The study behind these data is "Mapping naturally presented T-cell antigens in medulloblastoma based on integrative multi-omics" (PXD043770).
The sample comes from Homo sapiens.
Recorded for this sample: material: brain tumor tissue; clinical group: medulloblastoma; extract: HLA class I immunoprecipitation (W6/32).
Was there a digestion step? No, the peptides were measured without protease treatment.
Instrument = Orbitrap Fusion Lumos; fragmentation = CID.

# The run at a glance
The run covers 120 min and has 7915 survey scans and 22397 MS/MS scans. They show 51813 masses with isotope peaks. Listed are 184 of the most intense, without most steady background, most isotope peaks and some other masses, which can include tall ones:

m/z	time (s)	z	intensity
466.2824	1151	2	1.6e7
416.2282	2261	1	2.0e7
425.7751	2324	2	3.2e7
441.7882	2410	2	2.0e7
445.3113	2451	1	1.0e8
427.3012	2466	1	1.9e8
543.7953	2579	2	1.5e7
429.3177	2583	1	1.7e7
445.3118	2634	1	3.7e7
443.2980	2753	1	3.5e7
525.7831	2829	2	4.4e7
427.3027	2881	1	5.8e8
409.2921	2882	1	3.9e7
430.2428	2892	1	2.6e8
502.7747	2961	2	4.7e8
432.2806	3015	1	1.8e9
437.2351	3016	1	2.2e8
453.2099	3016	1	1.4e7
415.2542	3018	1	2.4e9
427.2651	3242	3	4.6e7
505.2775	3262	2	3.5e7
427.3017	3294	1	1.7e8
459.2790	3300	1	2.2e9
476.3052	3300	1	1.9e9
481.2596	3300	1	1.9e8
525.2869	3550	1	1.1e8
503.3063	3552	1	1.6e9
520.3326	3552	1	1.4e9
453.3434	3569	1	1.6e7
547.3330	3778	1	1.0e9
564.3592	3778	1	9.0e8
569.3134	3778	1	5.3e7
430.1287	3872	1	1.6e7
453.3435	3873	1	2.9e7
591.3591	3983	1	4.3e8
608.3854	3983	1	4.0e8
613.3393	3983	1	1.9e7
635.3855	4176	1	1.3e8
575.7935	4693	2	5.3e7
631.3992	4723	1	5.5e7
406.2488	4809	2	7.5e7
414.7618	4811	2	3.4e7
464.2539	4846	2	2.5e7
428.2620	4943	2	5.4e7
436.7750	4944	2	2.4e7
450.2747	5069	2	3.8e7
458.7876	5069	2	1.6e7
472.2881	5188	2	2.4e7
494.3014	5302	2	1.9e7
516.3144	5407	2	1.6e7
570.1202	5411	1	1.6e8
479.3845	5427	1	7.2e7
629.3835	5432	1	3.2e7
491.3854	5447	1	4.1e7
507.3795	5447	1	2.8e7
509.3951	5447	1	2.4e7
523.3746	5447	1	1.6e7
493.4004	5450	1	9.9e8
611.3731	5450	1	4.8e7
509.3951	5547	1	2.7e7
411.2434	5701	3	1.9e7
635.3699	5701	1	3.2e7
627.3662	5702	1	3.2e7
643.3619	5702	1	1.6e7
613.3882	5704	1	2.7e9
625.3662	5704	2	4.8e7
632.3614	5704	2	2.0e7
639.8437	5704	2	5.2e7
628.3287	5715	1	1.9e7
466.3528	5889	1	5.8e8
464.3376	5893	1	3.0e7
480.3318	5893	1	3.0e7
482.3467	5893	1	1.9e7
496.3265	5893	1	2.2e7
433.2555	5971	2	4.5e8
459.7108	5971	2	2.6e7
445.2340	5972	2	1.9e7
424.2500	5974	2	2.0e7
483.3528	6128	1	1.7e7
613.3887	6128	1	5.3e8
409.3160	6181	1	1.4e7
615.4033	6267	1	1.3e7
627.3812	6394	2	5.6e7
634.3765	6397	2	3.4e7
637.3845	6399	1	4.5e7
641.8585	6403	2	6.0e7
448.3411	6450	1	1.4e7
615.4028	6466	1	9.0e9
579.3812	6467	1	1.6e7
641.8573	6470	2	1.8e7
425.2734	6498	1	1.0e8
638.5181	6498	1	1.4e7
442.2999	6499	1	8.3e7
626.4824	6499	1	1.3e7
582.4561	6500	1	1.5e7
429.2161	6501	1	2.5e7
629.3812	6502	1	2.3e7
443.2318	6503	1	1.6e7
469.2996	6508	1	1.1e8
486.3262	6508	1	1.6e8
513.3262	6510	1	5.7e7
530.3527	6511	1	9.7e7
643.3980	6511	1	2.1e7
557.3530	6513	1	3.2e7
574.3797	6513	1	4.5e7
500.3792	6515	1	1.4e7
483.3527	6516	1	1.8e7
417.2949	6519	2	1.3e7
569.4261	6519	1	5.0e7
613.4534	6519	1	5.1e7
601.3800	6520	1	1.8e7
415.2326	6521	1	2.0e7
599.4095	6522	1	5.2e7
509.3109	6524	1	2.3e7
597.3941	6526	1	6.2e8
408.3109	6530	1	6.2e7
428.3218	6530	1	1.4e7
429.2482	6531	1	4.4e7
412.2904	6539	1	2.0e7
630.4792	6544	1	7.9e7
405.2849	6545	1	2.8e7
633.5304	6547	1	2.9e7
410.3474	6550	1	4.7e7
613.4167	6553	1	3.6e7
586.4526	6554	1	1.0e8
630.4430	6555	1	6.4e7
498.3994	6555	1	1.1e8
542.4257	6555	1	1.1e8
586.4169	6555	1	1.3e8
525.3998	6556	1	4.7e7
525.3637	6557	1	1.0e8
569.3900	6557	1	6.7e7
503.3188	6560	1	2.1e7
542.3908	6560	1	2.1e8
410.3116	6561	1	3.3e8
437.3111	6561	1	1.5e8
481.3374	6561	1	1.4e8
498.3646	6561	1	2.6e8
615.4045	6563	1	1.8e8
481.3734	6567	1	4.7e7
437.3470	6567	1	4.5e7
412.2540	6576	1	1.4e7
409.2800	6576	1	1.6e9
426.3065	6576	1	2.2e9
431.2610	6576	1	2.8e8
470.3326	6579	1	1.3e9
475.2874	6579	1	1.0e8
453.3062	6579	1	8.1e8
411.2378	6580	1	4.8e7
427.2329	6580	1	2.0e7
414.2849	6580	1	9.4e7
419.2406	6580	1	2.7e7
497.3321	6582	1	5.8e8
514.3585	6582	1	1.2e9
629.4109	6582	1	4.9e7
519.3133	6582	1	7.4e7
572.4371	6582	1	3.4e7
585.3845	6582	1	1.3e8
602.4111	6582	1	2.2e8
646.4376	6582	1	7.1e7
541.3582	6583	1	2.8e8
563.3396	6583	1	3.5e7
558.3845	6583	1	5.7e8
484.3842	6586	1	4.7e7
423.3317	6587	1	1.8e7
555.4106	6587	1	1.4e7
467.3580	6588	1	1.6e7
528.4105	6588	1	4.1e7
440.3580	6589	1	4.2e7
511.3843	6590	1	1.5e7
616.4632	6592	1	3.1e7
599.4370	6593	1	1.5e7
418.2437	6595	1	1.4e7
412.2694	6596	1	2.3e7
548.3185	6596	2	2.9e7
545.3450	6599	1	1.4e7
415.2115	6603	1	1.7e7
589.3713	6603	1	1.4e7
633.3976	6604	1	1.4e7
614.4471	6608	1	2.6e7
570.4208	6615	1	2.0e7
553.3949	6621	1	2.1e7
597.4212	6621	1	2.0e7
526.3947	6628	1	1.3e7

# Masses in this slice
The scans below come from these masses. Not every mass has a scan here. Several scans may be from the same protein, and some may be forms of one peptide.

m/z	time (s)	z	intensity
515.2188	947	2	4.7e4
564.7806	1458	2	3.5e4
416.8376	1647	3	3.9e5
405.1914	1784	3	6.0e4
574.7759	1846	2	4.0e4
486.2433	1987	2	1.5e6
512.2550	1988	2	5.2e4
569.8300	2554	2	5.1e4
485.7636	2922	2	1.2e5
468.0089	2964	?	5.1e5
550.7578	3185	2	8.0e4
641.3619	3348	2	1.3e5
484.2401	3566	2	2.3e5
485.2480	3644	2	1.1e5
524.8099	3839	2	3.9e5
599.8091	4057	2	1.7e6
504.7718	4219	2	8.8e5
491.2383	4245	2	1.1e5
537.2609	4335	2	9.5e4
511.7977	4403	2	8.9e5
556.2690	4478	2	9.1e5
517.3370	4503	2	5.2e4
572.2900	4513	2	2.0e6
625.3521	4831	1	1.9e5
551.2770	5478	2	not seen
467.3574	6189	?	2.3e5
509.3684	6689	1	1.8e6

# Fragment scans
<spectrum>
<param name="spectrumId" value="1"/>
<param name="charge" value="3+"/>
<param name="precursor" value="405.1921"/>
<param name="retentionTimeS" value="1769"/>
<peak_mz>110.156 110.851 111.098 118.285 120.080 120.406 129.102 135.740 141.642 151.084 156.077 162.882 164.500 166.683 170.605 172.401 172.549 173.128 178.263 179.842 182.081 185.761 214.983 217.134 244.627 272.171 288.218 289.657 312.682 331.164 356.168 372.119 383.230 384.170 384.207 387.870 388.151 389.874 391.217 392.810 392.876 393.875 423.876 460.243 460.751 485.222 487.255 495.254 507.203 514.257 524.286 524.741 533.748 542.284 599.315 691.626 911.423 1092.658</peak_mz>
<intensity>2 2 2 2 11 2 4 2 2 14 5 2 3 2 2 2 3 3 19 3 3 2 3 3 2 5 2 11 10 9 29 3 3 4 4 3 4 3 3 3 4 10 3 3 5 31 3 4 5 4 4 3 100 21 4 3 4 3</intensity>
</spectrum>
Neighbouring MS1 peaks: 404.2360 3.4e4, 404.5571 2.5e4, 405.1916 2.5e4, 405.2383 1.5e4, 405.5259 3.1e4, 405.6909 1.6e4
Likeliest peptide: unknown

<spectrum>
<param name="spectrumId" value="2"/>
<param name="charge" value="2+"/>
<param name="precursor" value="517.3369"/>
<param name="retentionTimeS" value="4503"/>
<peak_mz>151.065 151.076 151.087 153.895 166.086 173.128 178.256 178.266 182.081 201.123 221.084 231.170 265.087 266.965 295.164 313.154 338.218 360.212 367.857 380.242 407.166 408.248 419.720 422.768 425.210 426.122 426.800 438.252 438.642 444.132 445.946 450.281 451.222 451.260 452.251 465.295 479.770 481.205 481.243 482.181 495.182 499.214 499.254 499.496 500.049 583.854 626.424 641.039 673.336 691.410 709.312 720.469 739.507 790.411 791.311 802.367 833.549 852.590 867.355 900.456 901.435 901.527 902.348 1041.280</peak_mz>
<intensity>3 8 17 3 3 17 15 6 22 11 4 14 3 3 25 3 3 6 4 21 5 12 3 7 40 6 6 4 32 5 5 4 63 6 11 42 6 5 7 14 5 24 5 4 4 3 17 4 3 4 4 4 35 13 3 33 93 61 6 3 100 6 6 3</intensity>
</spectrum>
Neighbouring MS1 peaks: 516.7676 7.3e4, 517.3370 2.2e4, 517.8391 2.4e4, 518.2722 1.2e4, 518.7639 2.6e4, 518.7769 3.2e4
Likeliest peptide: TVIKLAILY
Match confidence: very high
Protein: Tumor necrosis factor alpha-induced protein 8 (TNFAIP8, O95379)
Annotation: 173.13 [a2], 182.08 [y1], 201.12 [b2], 295.16 [y2], 408.25 [y3], 426.80 [b8++], 626.42 [b6], 720.47 [y6], 739.51 [b7], 833.55 [y7], 852.59 [b8]

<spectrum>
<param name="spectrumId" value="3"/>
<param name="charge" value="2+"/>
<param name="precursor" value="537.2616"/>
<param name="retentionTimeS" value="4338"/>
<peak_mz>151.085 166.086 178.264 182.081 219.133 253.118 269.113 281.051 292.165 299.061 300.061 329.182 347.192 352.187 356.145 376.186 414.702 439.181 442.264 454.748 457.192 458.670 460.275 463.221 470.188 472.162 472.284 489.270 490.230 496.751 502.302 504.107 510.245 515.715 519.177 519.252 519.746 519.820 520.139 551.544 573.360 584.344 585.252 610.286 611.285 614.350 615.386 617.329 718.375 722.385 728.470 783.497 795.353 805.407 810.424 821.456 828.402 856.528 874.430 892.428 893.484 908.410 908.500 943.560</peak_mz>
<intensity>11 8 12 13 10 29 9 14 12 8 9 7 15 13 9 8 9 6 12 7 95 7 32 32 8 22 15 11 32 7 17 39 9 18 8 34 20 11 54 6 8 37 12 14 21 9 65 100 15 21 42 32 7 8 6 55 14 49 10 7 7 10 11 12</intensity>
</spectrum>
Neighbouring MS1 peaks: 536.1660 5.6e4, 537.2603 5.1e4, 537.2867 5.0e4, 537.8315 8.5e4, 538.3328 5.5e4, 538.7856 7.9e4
Likeliest peptide: LFDLQTSSY
Match confidence: very high
Protein: Tetratricopeptide repeat protein 28 (TTC28, Q96AY4)
Annotation: 182.08 [y1], 269.11 [y2], 356.15 [y3], 376.19 [b3], 439.18 [y4-H2O], 457.19 [y4], 489.27 [b4], 585.25 [y5], 617.33 [b5], 718.38 [b6], 795.35 [y7-H2O], 805.41 [b7], 874.43 [b8-H2O]
Apparently also in the isolation window: KYPLLLQSI [z=2] - 219.13 [y2], 292.17 [b2], 347.19 [y3], 460.28 [y4], 502.30 [b4], 573.36 [y5], 615.39 [b5], 728.47 [b6], 783.50 [y7], 856.53 [b7], 943.56 [b8]

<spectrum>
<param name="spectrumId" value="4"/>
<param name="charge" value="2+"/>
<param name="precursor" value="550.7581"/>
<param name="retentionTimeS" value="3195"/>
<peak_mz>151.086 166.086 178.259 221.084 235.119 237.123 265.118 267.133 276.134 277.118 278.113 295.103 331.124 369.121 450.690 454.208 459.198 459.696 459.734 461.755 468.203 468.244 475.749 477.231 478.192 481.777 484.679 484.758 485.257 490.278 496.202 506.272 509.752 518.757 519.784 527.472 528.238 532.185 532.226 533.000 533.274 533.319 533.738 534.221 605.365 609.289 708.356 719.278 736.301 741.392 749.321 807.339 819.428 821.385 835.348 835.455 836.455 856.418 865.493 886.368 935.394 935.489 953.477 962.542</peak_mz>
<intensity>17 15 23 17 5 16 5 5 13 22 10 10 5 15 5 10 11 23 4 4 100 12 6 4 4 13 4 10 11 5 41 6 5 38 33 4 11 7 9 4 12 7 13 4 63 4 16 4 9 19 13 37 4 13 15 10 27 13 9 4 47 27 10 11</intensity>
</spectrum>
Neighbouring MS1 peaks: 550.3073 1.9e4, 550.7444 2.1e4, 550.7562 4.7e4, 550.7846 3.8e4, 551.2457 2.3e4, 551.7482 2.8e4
Likeliest peptide: M(+15.99)PDGKLYNF
Match confidence: high
Protein: Zinc finger MYM-type protein 2 (ZMYM2, Q9UBW7)
Annotation: 166.09 [y1], 518.76 [parent-CH4SO++], 741.39 [y6], 821.39 [b7], 856.42 [y7], 953.48 [y8]
Apparently also in the isolation window: TYKVISNEF [z=2] - 265.12 [b2], 496.20 [y4], 605.37 [b5], 609.29 [y5], 708.36 [y6], 836.46 [y7]

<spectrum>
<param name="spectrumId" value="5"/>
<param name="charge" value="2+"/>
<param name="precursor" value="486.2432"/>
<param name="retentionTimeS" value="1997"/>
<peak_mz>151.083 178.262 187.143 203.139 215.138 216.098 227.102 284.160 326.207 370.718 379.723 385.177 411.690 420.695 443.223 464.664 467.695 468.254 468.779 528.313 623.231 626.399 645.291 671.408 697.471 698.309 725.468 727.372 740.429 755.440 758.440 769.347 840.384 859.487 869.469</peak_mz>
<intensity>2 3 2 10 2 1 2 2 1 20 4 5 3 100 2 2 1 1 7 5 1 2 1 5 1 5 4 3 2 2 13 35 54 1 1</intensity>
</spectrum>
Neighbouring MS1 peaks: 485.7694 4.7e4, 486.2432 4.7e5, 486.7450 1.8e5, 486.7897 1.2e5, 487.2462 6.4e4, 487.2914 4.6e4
Likeliest peptide: RPEEDAAAL
Match confidence: high
Protein: Caveolae-associated protein 1 (CAVIN1, Q6NZI2)
Annotation: 203.14 [y2], 227.10 [internal-PE], 385.18 [b7++], 411.69 [b8-H2O++], 420.70 [b8++], 698.31 [b6], 769.35 [b7], 840.38 [b8]

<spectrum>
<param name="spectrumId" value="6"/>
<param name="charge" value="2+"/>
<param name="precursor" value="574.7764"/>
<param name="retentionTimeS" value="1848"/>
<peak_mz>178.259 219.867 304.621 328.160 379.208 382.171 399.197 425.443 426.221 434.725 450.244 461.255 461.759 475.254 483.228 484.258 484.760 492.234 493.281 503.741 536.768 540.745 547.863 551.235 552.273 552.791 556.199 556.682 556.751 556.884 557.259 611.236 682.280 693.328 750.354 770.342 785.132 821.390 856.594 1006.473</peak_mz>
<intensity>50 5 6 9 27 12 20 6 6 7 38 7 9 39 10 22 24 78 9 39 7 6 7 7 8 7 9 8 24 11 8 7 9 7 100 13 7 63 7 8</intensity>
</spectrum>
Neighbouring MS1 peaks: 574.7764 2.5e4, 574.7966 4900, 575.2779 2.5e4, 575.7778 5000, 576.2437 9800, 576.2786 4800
Likeliest peptide: AAGQAGNEAGRF
Match confidence: very high
Protein: Suprabasin (SBSN, Q6UWP8)
Annotation: 328.16 [b4], 379.21 [y3], 382.17 [b5-NH3], 399.20 [b5], 450.24 [y4], 483.23 [b11-H2O++], 492.23 [b11++], 503.74 [y10++], 682.28 [b8-NH3], 693.33 [y6], 750.35 [y7], 770.34 [b9], 821.39 [y8], 1006.47 [y10]

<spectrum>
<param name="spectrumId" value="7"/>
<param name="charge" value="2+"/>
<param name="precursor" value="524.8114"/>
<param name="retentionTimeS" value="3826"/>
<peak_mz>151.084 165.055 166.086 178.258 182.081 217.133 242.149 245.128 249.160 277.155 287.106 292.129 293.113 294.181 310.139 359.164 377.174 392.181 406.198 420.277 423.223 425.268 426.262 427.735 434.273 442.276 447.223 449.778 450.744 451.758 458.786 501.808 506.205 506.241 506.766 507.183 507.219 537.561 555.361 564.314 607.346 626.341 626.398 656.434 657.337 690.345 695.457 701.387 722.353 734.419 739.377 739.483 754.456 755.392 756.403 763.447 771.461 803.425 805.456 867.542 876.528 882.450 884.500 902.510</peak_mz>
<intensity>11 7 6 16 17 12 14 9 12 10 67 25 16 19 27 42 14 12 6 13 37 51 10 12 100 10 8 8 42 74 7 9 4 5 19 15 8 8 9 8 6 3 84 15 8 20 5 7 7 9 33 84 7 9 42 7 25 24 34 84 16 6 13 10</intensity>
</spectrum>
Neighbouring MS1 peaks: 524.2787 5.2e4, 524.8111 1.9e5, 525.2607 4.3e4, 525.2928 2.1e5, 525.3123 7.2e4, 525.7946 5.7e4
Likeliest peptide: TALRLALQY
Match confidence: very high
Protein: Colorectal mutant cancer protein (MCC, P23508)
Annotation: 182.08 [y1], 242.15 [internal-LQ], 292.13 [y2-H2O], 293.11 [y2-NH3], 310.14 [y2], 406.20 [y3-NH3], 423.22 [y3], 425.27 [b8-H2O++], 434.27 [b8++], 442.28 [b4], 555.36 [b5], 607.35 [y5], 626.40 [b6], 739.48 [b7], 763.45 [y6], 867.54 [b8], 876.53 [y7]
Apparently also in the isolation window: FPANNIVKF [z=2] - 166.09 [y1], 245.13 [b2], 294.18 [y2], 657.34 [b6], 734.42 [y6], 756.40 [b7], 805.46 [y7], 884.50 [b8], 902.51 [y8]

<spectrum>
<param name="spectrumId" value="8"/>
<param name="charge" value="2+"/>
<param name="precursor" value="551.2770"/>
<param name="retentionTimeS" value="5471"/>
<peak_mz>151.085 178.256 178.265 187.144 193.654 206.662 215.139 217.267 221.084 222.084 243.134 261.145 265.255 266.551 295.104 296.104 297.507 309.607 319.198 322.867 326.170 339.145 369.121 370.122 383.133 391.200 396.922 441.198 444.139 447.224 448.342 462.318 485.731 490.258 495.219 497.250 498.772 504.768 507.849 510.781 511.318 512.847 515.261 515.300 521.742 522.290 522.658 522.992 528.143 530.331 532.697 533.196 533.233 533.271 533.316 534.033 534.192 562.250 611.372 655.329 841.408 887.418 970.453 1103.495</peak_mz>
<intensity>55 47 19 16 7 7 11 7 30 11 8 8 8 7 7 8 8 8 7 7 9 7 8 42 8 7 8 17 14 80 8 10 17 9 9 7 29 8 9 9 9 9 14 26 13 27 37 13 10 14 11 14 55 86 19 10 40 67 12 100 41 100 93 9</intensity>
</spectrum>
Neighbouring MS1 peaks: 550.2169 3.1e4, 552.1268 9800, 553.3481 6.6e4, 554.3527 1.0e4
Likeliest peptide: TIPDLDWEL
Match confidence: very high
Protein: Kinesin-associated protein 3 (KIFAP3, Q92845)
Annotation: 187.14 [a2], 215.14 [b2], 243.13 [y2-H2O], 261.15 [y2], 326.17 [internal-IPD], 441.20 [internal-PDLD], 447.22 [y3], 522.29 [b5-H2O], 562.25 [y4], 655.33 [b6], 841.41 [b7], 887.42 [y7], 970.45 [b8]

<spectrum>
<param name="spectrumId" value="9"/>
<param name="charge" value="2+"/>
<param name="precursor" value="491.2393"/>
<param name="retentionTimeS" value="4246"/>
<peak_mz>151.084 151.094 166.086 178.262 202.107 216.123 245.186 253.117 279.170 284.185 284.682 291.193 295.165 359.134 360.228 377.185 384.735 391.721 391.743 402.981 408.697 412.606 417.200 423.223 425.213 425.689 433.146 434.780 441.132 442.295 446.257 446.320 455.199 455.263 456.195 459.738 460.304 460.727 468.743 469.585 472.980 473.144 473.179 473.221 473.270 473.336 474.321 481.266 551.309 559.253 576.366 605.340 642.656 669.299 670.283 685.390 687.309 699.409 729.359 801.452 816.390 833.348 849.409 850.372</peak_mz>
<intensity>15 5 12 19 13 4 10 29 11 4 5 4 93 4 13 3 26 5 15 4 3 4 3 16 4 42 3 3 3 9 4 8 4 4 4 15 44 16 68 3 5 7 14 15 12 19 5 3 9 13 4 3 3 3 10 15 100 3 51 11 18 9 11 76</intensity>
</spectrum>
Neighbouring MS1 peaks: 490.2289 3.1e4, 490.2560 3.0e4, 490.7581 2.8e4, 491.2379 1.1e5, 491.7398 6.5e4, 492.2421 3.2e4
Likeliest peptide: NPM(+15.99)SIGISF
Match confidence: moderate
Protein: Peptidoglycan recognition protein 1 (PGLYRP1, O75594), if the peptide is right
Annotation: 166.09 [y1], 253.12 [y2], 359.13 [b3], 423.22 [y4], 559.25 [b5], 729.36 [b7], 816.39 [b8], 849.41 [y8-H2O]

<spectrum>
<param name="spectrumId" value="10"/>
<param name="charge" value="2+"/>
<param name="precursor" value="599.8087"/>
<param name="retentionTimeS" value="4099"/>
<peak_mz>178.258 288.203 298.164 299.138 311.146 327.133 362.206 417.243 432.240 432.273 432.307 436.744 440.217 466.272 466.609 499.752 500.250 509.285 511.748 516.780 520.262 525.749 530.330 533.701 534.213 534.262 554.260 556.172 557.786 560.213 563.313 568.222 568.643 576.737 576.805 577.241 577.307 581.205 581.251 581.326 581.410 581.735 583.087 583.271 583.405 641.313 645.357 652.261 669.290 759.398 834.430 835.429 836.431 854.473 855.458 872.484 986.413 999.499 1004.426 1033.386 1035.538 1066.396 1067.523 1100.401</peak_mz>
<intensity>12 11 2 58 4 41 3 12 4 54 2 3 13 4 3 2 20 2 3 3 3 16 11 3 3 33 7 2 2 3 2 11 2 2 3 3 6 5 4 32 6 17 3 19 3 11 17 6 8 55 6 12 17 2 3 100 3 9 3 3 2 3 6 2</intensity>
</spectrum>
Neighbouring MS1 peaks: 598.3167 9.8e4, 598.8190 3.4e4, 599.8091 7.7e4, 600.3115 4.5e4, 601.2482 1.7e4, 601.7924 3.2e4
Likeliest peptide: YYLNDLERI
Match confidence: very high
Protein: Guanine nucleotide-binding protein G(i) subunit alpha-2 (GNAI2, P04899) (or a close relative)
Annotation: 288.20 [y2], 299.14 [a2], 327.13 [b2], 417.24 [y3], 436.74 [y7++], 440.22 [b3], 525.75 [b8-NH3++], 530.33 [y4], 534.26 [b8++], 554.26 [b4], 645.36 [y5], 652.26 [b5-NH3], 669.29 [b5], 759.40 [y6], 854.47 [y7-H2O], 855.46 [y7-NH3], 872.48 [y7], 1035.54 [y8], 1067.52 [b8]

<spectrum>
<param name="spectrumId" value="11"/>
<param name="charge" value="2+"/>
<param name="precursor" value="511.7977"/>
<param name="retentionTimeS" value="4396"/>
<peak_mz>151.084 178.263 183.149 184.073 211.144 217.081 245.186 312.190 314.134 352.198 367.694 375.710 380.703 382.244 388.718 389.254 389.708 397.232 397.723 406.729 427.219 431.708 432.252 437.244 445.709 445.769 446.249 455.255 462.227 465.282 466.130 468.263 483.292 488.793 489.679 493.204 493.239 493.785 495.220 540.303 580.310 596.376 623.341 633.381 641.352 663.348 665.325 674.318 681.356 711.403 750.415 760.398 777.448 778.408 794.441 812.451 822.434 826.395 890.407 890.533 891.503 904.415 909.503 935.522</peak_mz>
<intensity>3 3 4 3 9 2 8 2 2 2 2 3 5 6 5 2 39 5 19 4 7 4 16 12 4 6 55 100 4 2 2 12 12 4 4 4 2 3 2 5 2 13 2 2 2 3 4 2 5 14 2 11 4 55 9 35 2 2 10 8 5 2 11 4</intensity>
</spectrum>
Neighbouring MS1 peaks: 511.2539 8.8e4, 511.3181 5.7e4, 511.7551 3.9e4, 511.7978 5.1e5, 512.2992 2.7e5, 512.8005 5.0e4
Likeliest peptide: unassigned

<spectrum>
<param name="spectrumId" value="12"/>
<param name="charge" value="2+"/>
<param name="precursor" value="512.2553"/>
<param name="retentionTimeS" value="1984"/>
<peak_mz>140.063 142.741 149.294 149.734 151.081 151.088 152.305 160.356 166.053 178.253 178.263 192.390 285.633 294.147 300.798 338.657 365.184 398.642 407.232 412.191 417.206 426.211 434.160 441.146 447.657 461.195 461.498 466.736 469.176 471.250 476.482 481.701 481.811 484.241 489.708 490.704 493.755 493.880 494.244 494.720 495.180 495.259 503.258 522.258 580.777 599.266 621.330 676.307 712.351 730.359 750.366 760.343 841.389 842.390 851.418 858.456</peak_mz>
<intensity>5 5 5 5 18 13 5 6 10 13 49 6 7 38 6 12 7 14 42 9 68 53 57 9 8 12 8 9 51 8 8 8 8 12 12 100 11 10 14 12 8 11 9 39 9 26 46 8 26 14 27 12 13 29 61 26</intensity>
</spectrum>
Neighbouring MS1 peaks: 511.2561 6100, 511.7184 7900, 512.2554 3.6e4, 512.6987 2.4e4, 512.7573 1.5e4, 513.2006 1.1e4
Likeliest peptide: TATEVDIKM(+15.99)
Match confidence: very high
Protein: Sterile alpha motif domain-containing protein 9-like (SAMD9L, Q8IVG5)
Annotation: 166.05 [y1], 294.15 [y2], 407.23 [y3], 417.21 [y7-H2O++], 426.21 [y7++], 484.24 [b5-H2O], 522.26 [y4], 599.27 [b6-H2O], 621.33 [y5], 712.35 [b7-H2O], 730.36 [b7], 750.37 [y6], 851.42 [y7], 858.46 [b8]

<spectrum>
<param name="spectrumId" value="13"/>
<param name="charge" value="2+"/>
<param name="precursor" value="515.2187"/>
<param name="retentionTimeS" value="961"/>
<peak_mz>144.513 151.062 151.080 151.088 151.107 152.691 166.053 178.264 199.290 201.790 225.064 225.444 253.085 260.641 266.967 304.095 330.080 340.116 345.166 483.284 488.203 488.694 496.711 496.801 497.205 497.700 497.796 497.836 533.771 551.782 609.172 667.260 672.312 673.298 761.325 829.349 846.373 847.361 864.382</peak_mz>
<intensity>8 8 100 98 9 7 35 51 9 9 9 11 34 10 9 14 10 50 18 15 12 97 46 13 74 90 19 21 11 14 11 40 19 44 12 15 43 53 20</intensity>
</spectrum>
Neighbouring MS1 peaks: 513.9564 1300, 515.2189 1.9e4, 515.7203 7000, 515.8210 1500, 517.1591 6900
Likeliest peptide: QPHPTESSM(+15.99)
Match confidence: high
Protein: Friend leukemia integration 1 transcription factor (FLI1, Q01543)
Annotation: 166.05 [y1], 253.09 [y2], 340.12 [y3], 345.17 [b3-H2O], 667.26 [y6], 672.31 [b6-H2O], 673.30 [b6-NH3], 846.37 [b8-H2O], 847.36 [b8-NH3], 864.38 [b8]

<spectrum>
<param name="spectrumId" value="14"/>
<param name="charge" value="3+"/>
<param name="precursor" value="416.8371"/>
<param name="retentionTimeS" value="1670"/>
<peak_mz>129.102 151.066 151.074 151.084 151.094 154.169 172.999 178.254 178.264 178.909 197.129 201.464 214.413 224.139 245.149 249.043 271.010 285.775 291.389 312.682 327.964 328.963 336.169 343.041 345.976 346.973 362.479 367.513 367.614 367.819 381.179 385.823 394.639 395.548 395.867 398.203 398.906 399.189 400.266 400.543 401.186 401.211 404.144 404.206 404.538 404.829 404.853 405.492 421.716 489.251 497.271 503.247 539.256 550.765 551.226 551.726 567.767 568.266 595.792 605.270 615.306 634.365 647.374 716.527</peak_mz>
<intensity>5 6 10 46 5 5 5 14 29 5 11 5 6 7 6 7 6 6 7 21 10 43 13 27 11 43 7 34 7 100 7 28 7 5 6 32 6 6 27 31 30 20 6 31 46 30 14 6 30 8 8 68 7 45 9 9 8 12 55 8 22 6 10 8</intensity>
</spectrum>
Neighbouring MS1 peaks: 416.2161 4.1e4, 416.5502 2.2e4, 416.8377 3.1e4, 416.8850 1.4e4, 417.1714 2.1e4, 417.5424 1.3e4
Likeliest peptide: no peptide assigned

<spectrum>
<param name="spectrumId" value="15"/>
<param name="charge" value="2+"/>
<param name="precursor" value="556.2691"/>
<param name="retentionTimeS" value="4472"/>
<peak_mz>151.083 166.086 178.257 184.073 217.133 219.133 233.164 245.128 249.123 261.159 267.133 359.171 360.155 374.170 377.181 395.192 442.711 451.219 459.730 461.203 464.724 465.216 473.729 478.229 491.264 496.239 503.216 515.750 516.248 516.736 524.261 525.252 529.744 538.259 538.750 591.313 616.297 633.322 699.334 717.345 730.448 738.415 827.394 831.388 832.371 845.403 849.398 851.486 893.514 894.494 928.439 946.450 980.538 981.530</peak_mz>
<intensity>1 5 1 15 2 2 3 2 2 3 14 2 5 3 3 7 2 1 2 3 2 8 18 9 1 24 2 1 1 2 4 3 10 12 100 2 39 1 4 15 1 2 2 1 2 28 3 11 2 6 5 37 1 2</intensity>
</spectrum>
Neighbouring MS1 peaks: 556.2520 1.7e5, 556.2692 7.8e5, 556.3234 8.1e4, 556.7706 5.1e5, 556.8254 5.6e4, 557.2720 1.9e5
Likeliest peptide: FPEELTQTF
Match confidence: very high
Protein: Elongation factor 1-gamma (EEF1G, P26641)
Annotation: 166.09 [y1], 217.13 [a2], 245.13 [b2], 249.12 [y2-H2O], 267.13 [y2], 374.17 [b3], 377.18 [y3-H2O], 395.19 [y3], 478.23 [y4-H2O], 496.24 [y4], 503.22 [b4], 591.31 [y5-H2O], 616.30 [b5], 699.33 [b6-H2O], 717.35 [b6], 827.39 [b7-H2O], 845.40 [b7], 849.40 [y7-H2O], 928.44 [b8-H2O], 946.45 [b8]

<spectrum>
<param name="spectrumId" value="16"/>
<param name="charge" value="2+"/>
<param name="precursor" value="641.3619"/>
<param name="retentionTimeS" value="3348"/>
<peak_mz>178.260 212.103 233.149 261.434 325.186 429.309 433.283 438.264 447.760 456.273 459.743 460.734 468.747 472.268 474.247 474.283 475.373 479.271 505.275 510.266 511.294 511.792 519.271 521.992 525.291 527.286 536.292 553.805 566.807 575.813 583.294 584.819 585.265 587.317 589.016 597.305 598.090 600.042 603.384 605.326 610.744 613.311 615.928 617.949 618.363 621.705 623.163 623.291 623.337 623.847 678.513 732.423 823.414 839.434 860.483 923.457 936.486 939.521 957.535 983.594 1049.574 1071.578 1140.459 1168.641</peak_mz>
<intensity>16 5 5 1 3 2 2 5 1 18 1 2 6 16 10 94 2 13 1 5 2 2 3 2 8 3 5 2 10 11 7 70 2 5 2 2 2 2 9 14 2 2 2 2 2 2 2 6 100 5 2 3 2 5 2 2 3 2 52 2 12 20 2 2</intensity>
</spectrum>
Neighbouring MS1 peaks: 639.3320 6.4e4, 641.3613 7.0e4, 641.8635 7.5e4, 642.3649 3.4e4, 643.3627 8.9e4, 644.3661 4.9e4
Likeliest peptide: IPNPQERTLTL
Match confidence: very high
Protein: Heat shock protein HSP 90-beta (HSP90AB1, P08238)
Annotation: 233.15 [y2], 325.19 [b3], 459.74 [b8-H2O++], 468.75 [b8++], 479.27 [y8++], 525.29 [b9++], 527.29 [y9-H2O++], 536.29 [y9++], 566.81 [b10-H2O++], 575.81 [b10++], 584.82 [y10++], 603.38 [y5], 732.42 [y6], 860.48 [y7], 936.49 [b8], 939.52 [y8-H2O], 957.54 [y8], 1049.57 [b9], 1071.58 [y9], 1168.64 [y10]

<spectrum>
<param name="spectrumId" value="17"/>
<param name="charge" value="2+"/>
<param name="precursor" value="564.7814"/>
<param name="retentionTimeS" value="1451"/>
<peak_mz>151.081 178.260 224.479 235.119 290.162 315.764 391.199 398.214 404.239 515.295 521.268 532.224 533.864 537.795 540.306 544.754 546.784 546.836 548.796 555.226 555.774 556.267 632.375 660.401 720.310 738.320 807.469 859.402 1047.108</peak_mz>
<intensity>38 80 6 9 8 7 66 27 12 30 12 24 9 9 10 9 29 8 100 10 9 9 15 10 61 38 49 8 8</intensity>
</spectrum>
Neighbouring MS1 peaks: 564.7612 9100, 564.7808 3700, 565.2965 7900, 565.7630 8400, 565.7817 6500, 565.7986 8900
Likeliest peptide: none found

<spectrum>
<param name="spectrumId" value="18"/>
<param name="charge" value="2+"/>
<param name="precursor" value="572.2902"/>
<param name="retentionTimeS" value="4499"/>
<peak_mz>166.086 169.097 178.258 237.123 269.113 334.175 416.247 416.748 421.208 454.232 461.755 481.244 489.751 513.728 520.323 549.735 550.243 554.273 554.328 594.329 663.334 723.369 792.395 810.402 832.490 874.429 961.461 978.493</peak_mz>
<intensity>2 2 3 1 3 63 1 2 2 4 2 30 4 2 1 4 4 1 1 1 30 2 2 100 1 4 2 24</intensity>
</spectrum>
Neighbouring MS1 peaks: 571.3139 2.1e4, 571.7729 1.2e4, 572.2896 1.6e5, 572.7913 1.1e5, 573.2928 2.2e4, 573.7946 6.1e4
Likeliest peptide: KYEELFPAF
Match confidence: very high
Protein: Alpha-soluble NSF attachment protein (NAPA, P54920)
Annotation: 166.09 [y1], 169.10 [internal-PA], 237.12 [y2], 334.18 [y3], 421.21 [b3], 454.23 [b7++], 481.24 [y4], 489.75 [b8++], 594.33 [y5], 663.33 [b5], 723.37 [y6], 792.40 [b6-H2O], 810.40 [b6], 961.46 [b8-NH3], 978.49 [b8]

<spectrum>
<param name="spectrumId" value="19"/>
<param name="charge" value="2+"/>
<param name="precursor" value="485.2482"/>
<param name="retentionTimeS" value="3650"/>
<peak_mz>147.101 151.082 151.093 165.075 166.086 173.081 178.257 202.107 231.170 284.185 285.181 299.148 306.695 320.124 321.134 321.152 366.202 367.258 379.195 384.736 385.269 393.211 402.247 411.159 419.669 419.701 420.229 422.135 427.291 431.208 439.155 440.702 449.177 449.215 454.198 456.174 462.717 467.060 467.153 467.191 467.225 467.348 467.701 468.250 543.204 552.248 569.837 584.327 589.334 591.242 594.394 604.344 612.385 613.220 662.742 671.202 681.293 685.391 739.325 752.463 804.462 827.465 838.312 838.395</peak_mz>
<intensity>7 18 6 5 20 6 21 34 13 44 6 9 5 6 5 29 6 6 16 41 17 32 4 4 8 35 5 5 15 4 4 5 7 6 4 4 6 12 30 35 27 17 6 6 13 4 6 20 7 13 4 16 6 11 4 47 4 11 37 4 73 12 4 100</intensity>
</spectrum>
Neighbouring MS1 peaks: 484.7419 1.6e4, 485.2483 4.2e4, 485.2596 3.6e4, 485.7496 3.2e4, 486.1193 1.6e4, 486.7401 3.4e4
Likeliest peptide: DPENSPVVL
Match confidence: very high
Protein: Lysosomal protective protein (CTSA, P10619)
Annotation: 231.17 [y2], 427.29 [y4], 456.17 [b4], 543.20 [b5], 739.33 [b7], 838.40 [b8]

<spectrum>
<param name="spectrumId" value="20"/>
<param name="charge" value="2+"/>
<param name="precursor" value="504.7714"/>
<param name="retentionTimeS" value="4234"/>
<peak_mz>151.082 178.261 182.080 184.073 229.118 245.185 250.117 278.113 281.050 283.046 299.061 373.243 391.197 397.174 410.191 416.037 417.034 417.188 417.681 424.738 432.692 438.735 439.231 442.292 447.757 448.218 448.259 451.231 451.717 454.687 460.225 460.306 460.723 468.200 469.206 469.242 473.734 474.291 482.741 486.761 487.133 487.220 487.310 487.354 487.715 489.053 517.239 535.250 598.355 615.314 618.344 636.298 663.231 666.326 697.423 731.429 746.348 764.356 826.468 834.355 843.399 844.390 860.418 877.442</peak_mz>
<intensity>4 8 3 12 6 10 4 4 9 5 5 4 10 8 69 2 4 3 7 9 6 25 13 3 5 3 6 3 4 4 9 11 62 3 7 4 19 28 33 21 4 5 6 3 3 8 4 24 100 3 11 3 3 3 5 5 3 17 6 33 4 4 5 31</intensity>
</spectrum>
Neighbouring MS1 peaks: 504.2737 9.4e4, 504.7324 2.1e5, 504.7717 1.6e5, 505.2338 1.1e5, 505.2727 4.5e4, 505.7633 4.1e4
Likeliest peptide: NYLGSTQLL
Match confidence: very high
Protein: Amyloid-beta A4 precursor protein-binding family A member 1 (APBA1, Q02410) (or a close relative)
Annotation: 245.19 [y2], 250.12 [a2], 278.11 [b2], 373.24 [y3], 391.20 [b3], 448.22 [b4], 474.29 [y4], 517.24 [b5-H2O], 535.25 [b5], 618.34 [y6], 636.30 [b6], 731.43 [y7], 746.35 [b7-H2O], 764.36 [b7], 860.42 [b8-NH3], 877.44 [b8]

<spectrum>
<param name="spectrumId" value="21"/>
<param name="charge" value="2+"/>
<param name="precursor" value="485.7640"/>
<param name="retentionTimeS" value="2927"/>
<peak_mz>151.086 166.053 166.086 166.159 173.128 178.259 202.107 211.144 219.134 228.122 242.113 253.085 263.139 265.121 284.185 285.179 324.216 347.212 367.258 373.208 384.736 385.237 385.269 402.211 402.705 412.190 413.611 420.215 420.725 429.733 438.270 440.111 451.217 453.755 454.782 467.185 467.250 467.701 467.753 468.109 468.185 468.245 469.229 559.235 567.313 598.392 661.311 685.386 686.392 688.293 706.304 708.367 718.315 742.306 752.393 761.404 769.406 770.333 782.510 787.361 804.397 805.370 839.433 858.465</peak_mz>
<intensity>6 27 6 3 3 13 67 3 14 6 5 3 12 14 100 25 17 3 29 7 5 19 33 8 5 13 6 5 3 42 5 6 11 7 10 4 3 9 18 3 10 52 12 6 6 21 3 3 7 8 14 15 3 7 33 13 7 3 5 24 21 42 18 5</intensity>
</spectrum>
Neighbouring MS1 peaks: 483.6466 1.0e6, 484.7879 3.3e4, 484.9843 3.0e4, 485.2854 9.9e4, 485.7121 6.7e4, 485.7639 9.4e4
Likeliest peptide: VPIQEGQSL
Match confidence: high
Protein: Sialic acid-binding Ig-like lectin 14 (SIGLEC14, Q08ET2)
Annotation: 219.13 [y2], 438.27 [b4], 567.31 [b5], 661.31 [y6], 752.39 [b7]

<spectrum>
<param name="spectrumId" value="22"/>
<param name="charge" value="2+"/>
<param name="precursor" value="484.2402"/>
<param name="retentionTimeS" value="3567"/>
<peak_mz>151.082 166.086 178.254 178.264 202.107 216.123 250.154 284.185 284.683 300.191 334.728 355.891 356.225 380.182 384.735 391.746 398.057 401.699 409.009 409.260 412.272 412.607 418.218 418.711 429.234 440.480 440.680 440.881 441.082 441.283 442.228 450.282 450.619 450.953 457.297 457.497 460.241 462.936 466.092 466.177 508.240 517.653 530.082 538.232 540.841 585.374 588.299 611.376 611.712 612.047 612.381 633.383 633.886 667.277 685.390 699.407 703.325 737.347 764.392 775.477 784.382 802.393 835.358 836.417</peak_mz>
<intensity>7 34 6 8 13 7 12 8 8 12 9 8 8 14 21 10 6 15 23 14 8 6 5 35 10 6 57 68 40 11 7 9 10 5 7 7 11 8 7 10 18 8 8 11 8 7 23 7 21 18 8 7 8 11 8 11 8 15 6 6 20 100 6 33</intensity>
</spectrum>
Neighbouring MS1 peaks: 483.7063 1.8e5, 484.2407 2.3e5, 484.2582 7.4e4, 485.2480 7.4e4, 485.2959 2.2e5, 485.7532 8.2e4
Likeliest peptide: TATSVQDVF
Match confidence: very high
Protein: Protein HID1 (HID1, Q8IV36)
Annotation: 166.09 [y1], 380.18 [y3], 442.23 [b5-H2O], 460.24 [b5], 508.24 [y4], 588.30 [b6], 703.33 [b7], 784.38 [b8-H2O], 802.39 [b8]

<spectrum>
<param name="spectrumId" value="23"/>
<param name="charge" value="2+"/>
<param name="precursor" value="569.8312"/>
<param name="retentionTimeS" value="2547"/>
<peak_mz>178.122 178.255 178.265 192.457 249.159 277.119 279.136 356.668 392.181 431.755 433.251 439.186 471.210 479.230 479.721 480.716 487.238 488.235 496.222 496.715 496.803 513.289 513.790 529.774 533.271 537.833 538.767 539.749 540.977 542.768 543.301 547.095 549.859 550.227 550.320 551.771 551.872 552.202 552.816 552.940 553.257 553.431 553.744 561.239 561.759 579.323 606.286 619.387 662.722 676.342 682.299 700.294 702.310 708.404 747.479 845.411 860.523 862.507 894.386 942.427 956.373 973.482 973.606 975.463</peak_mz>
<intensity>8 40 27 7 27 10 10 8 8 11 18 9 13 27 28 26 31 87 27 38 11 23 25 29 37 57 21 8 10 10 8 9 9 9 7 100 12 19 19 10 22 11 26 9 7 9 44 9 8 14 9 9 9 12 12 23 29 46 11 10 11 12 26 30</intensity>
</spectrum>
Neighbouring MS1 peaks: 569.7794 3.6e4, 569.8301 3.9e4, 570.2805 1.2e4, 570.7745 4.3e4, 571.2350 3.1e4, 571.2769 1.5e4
Likeliest peptide: IYDKKLVLM(+15.99)
Match confidence: very high
Protein: Scavenger receptor class A member 3 (SCARA3, Q6AZY7)
Annotation: 249.16 [a2], 279.14 [y2], 392.18 [b3], 431.76 [y7++], 513.29 [y8++], 513.79 [y8++ M+1], 537.83 [parent-CH4SO++], 619.39 [y5], 747.48 [y6], 860.52 [b7], 862.51 [y7], 973.61 [b8]

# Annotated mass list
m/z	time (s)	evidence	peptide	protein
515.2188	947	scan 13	QPHPTESSM(+15.99)	FLI1
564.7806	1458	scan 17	unknown	-
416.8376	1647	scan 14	unknown	-
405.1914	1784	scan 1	unknown	-
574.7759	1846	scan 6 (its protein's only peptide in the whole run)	AAGQAGNEAGRF	SBSN (rests on one peptide)
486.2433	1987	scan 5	RPEEDAAAL	CAVIN1
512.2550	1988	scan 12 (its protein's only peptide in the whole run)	TATEVDIKM(+15.99)	SAMD9L (rests on one peptide)
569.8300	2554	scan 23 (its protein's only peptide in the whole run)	IYDKKLVLM(+15.99)	SCARA3 (rests on one peptide)
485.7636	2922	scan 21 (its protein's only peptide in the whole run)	VPIQEGQSL	SIGLEC14 (rests on one peptide)
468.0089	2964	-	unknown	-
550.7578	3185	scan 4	M(+15.99)PDGKLYNF	ZMYM2
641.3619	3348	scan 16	IPNPQERTLTL	HSP90AB1
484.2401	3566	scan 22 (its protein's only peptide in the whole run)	TATSVQDVF	HID1 (rests on one peptide)
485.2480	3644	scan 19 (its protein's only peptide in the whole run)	DPENSPVVL	CTSA (rests on one peptide)
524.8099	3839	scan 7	TALRLALQY	MCC
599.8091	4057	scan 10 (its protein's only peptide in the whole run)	YYLNDLERI	GNAI2 (or a close relative) (rests on one peptide)
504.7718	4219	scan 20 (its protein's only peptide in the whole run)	NYLGSTQLL	APBA1 (or a close relative) (rests on one peptide)
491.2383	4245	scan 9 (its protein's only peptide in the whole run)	NPM(+15.99)SIGISF (uncertain)	PGLYRP1, if the peptide is right (rests on one peptide)
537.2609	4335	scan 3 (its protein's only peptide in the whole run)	LFDLQTSSY	TTC28 (rests on one peptide)
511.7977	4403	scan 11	unknown	-
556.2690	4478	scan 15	FPEELTQTF	EEF1G
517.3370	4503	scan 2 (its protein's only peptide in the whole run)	TVIKLAILY	TNFAIP8 (rests on one peptide)
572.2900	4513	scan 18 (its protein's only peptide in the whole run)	KYEELFPAF	NAPA (rests on one peptide)
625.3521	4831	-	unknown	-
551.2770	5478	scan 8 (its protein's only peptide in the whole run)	TIPDLDWEL	KIFAP3 (rests on one peptide)
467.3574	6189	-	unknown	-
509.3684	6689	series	probably a PEG-type polymer or detergent, one of a series with steps of C2H4O	-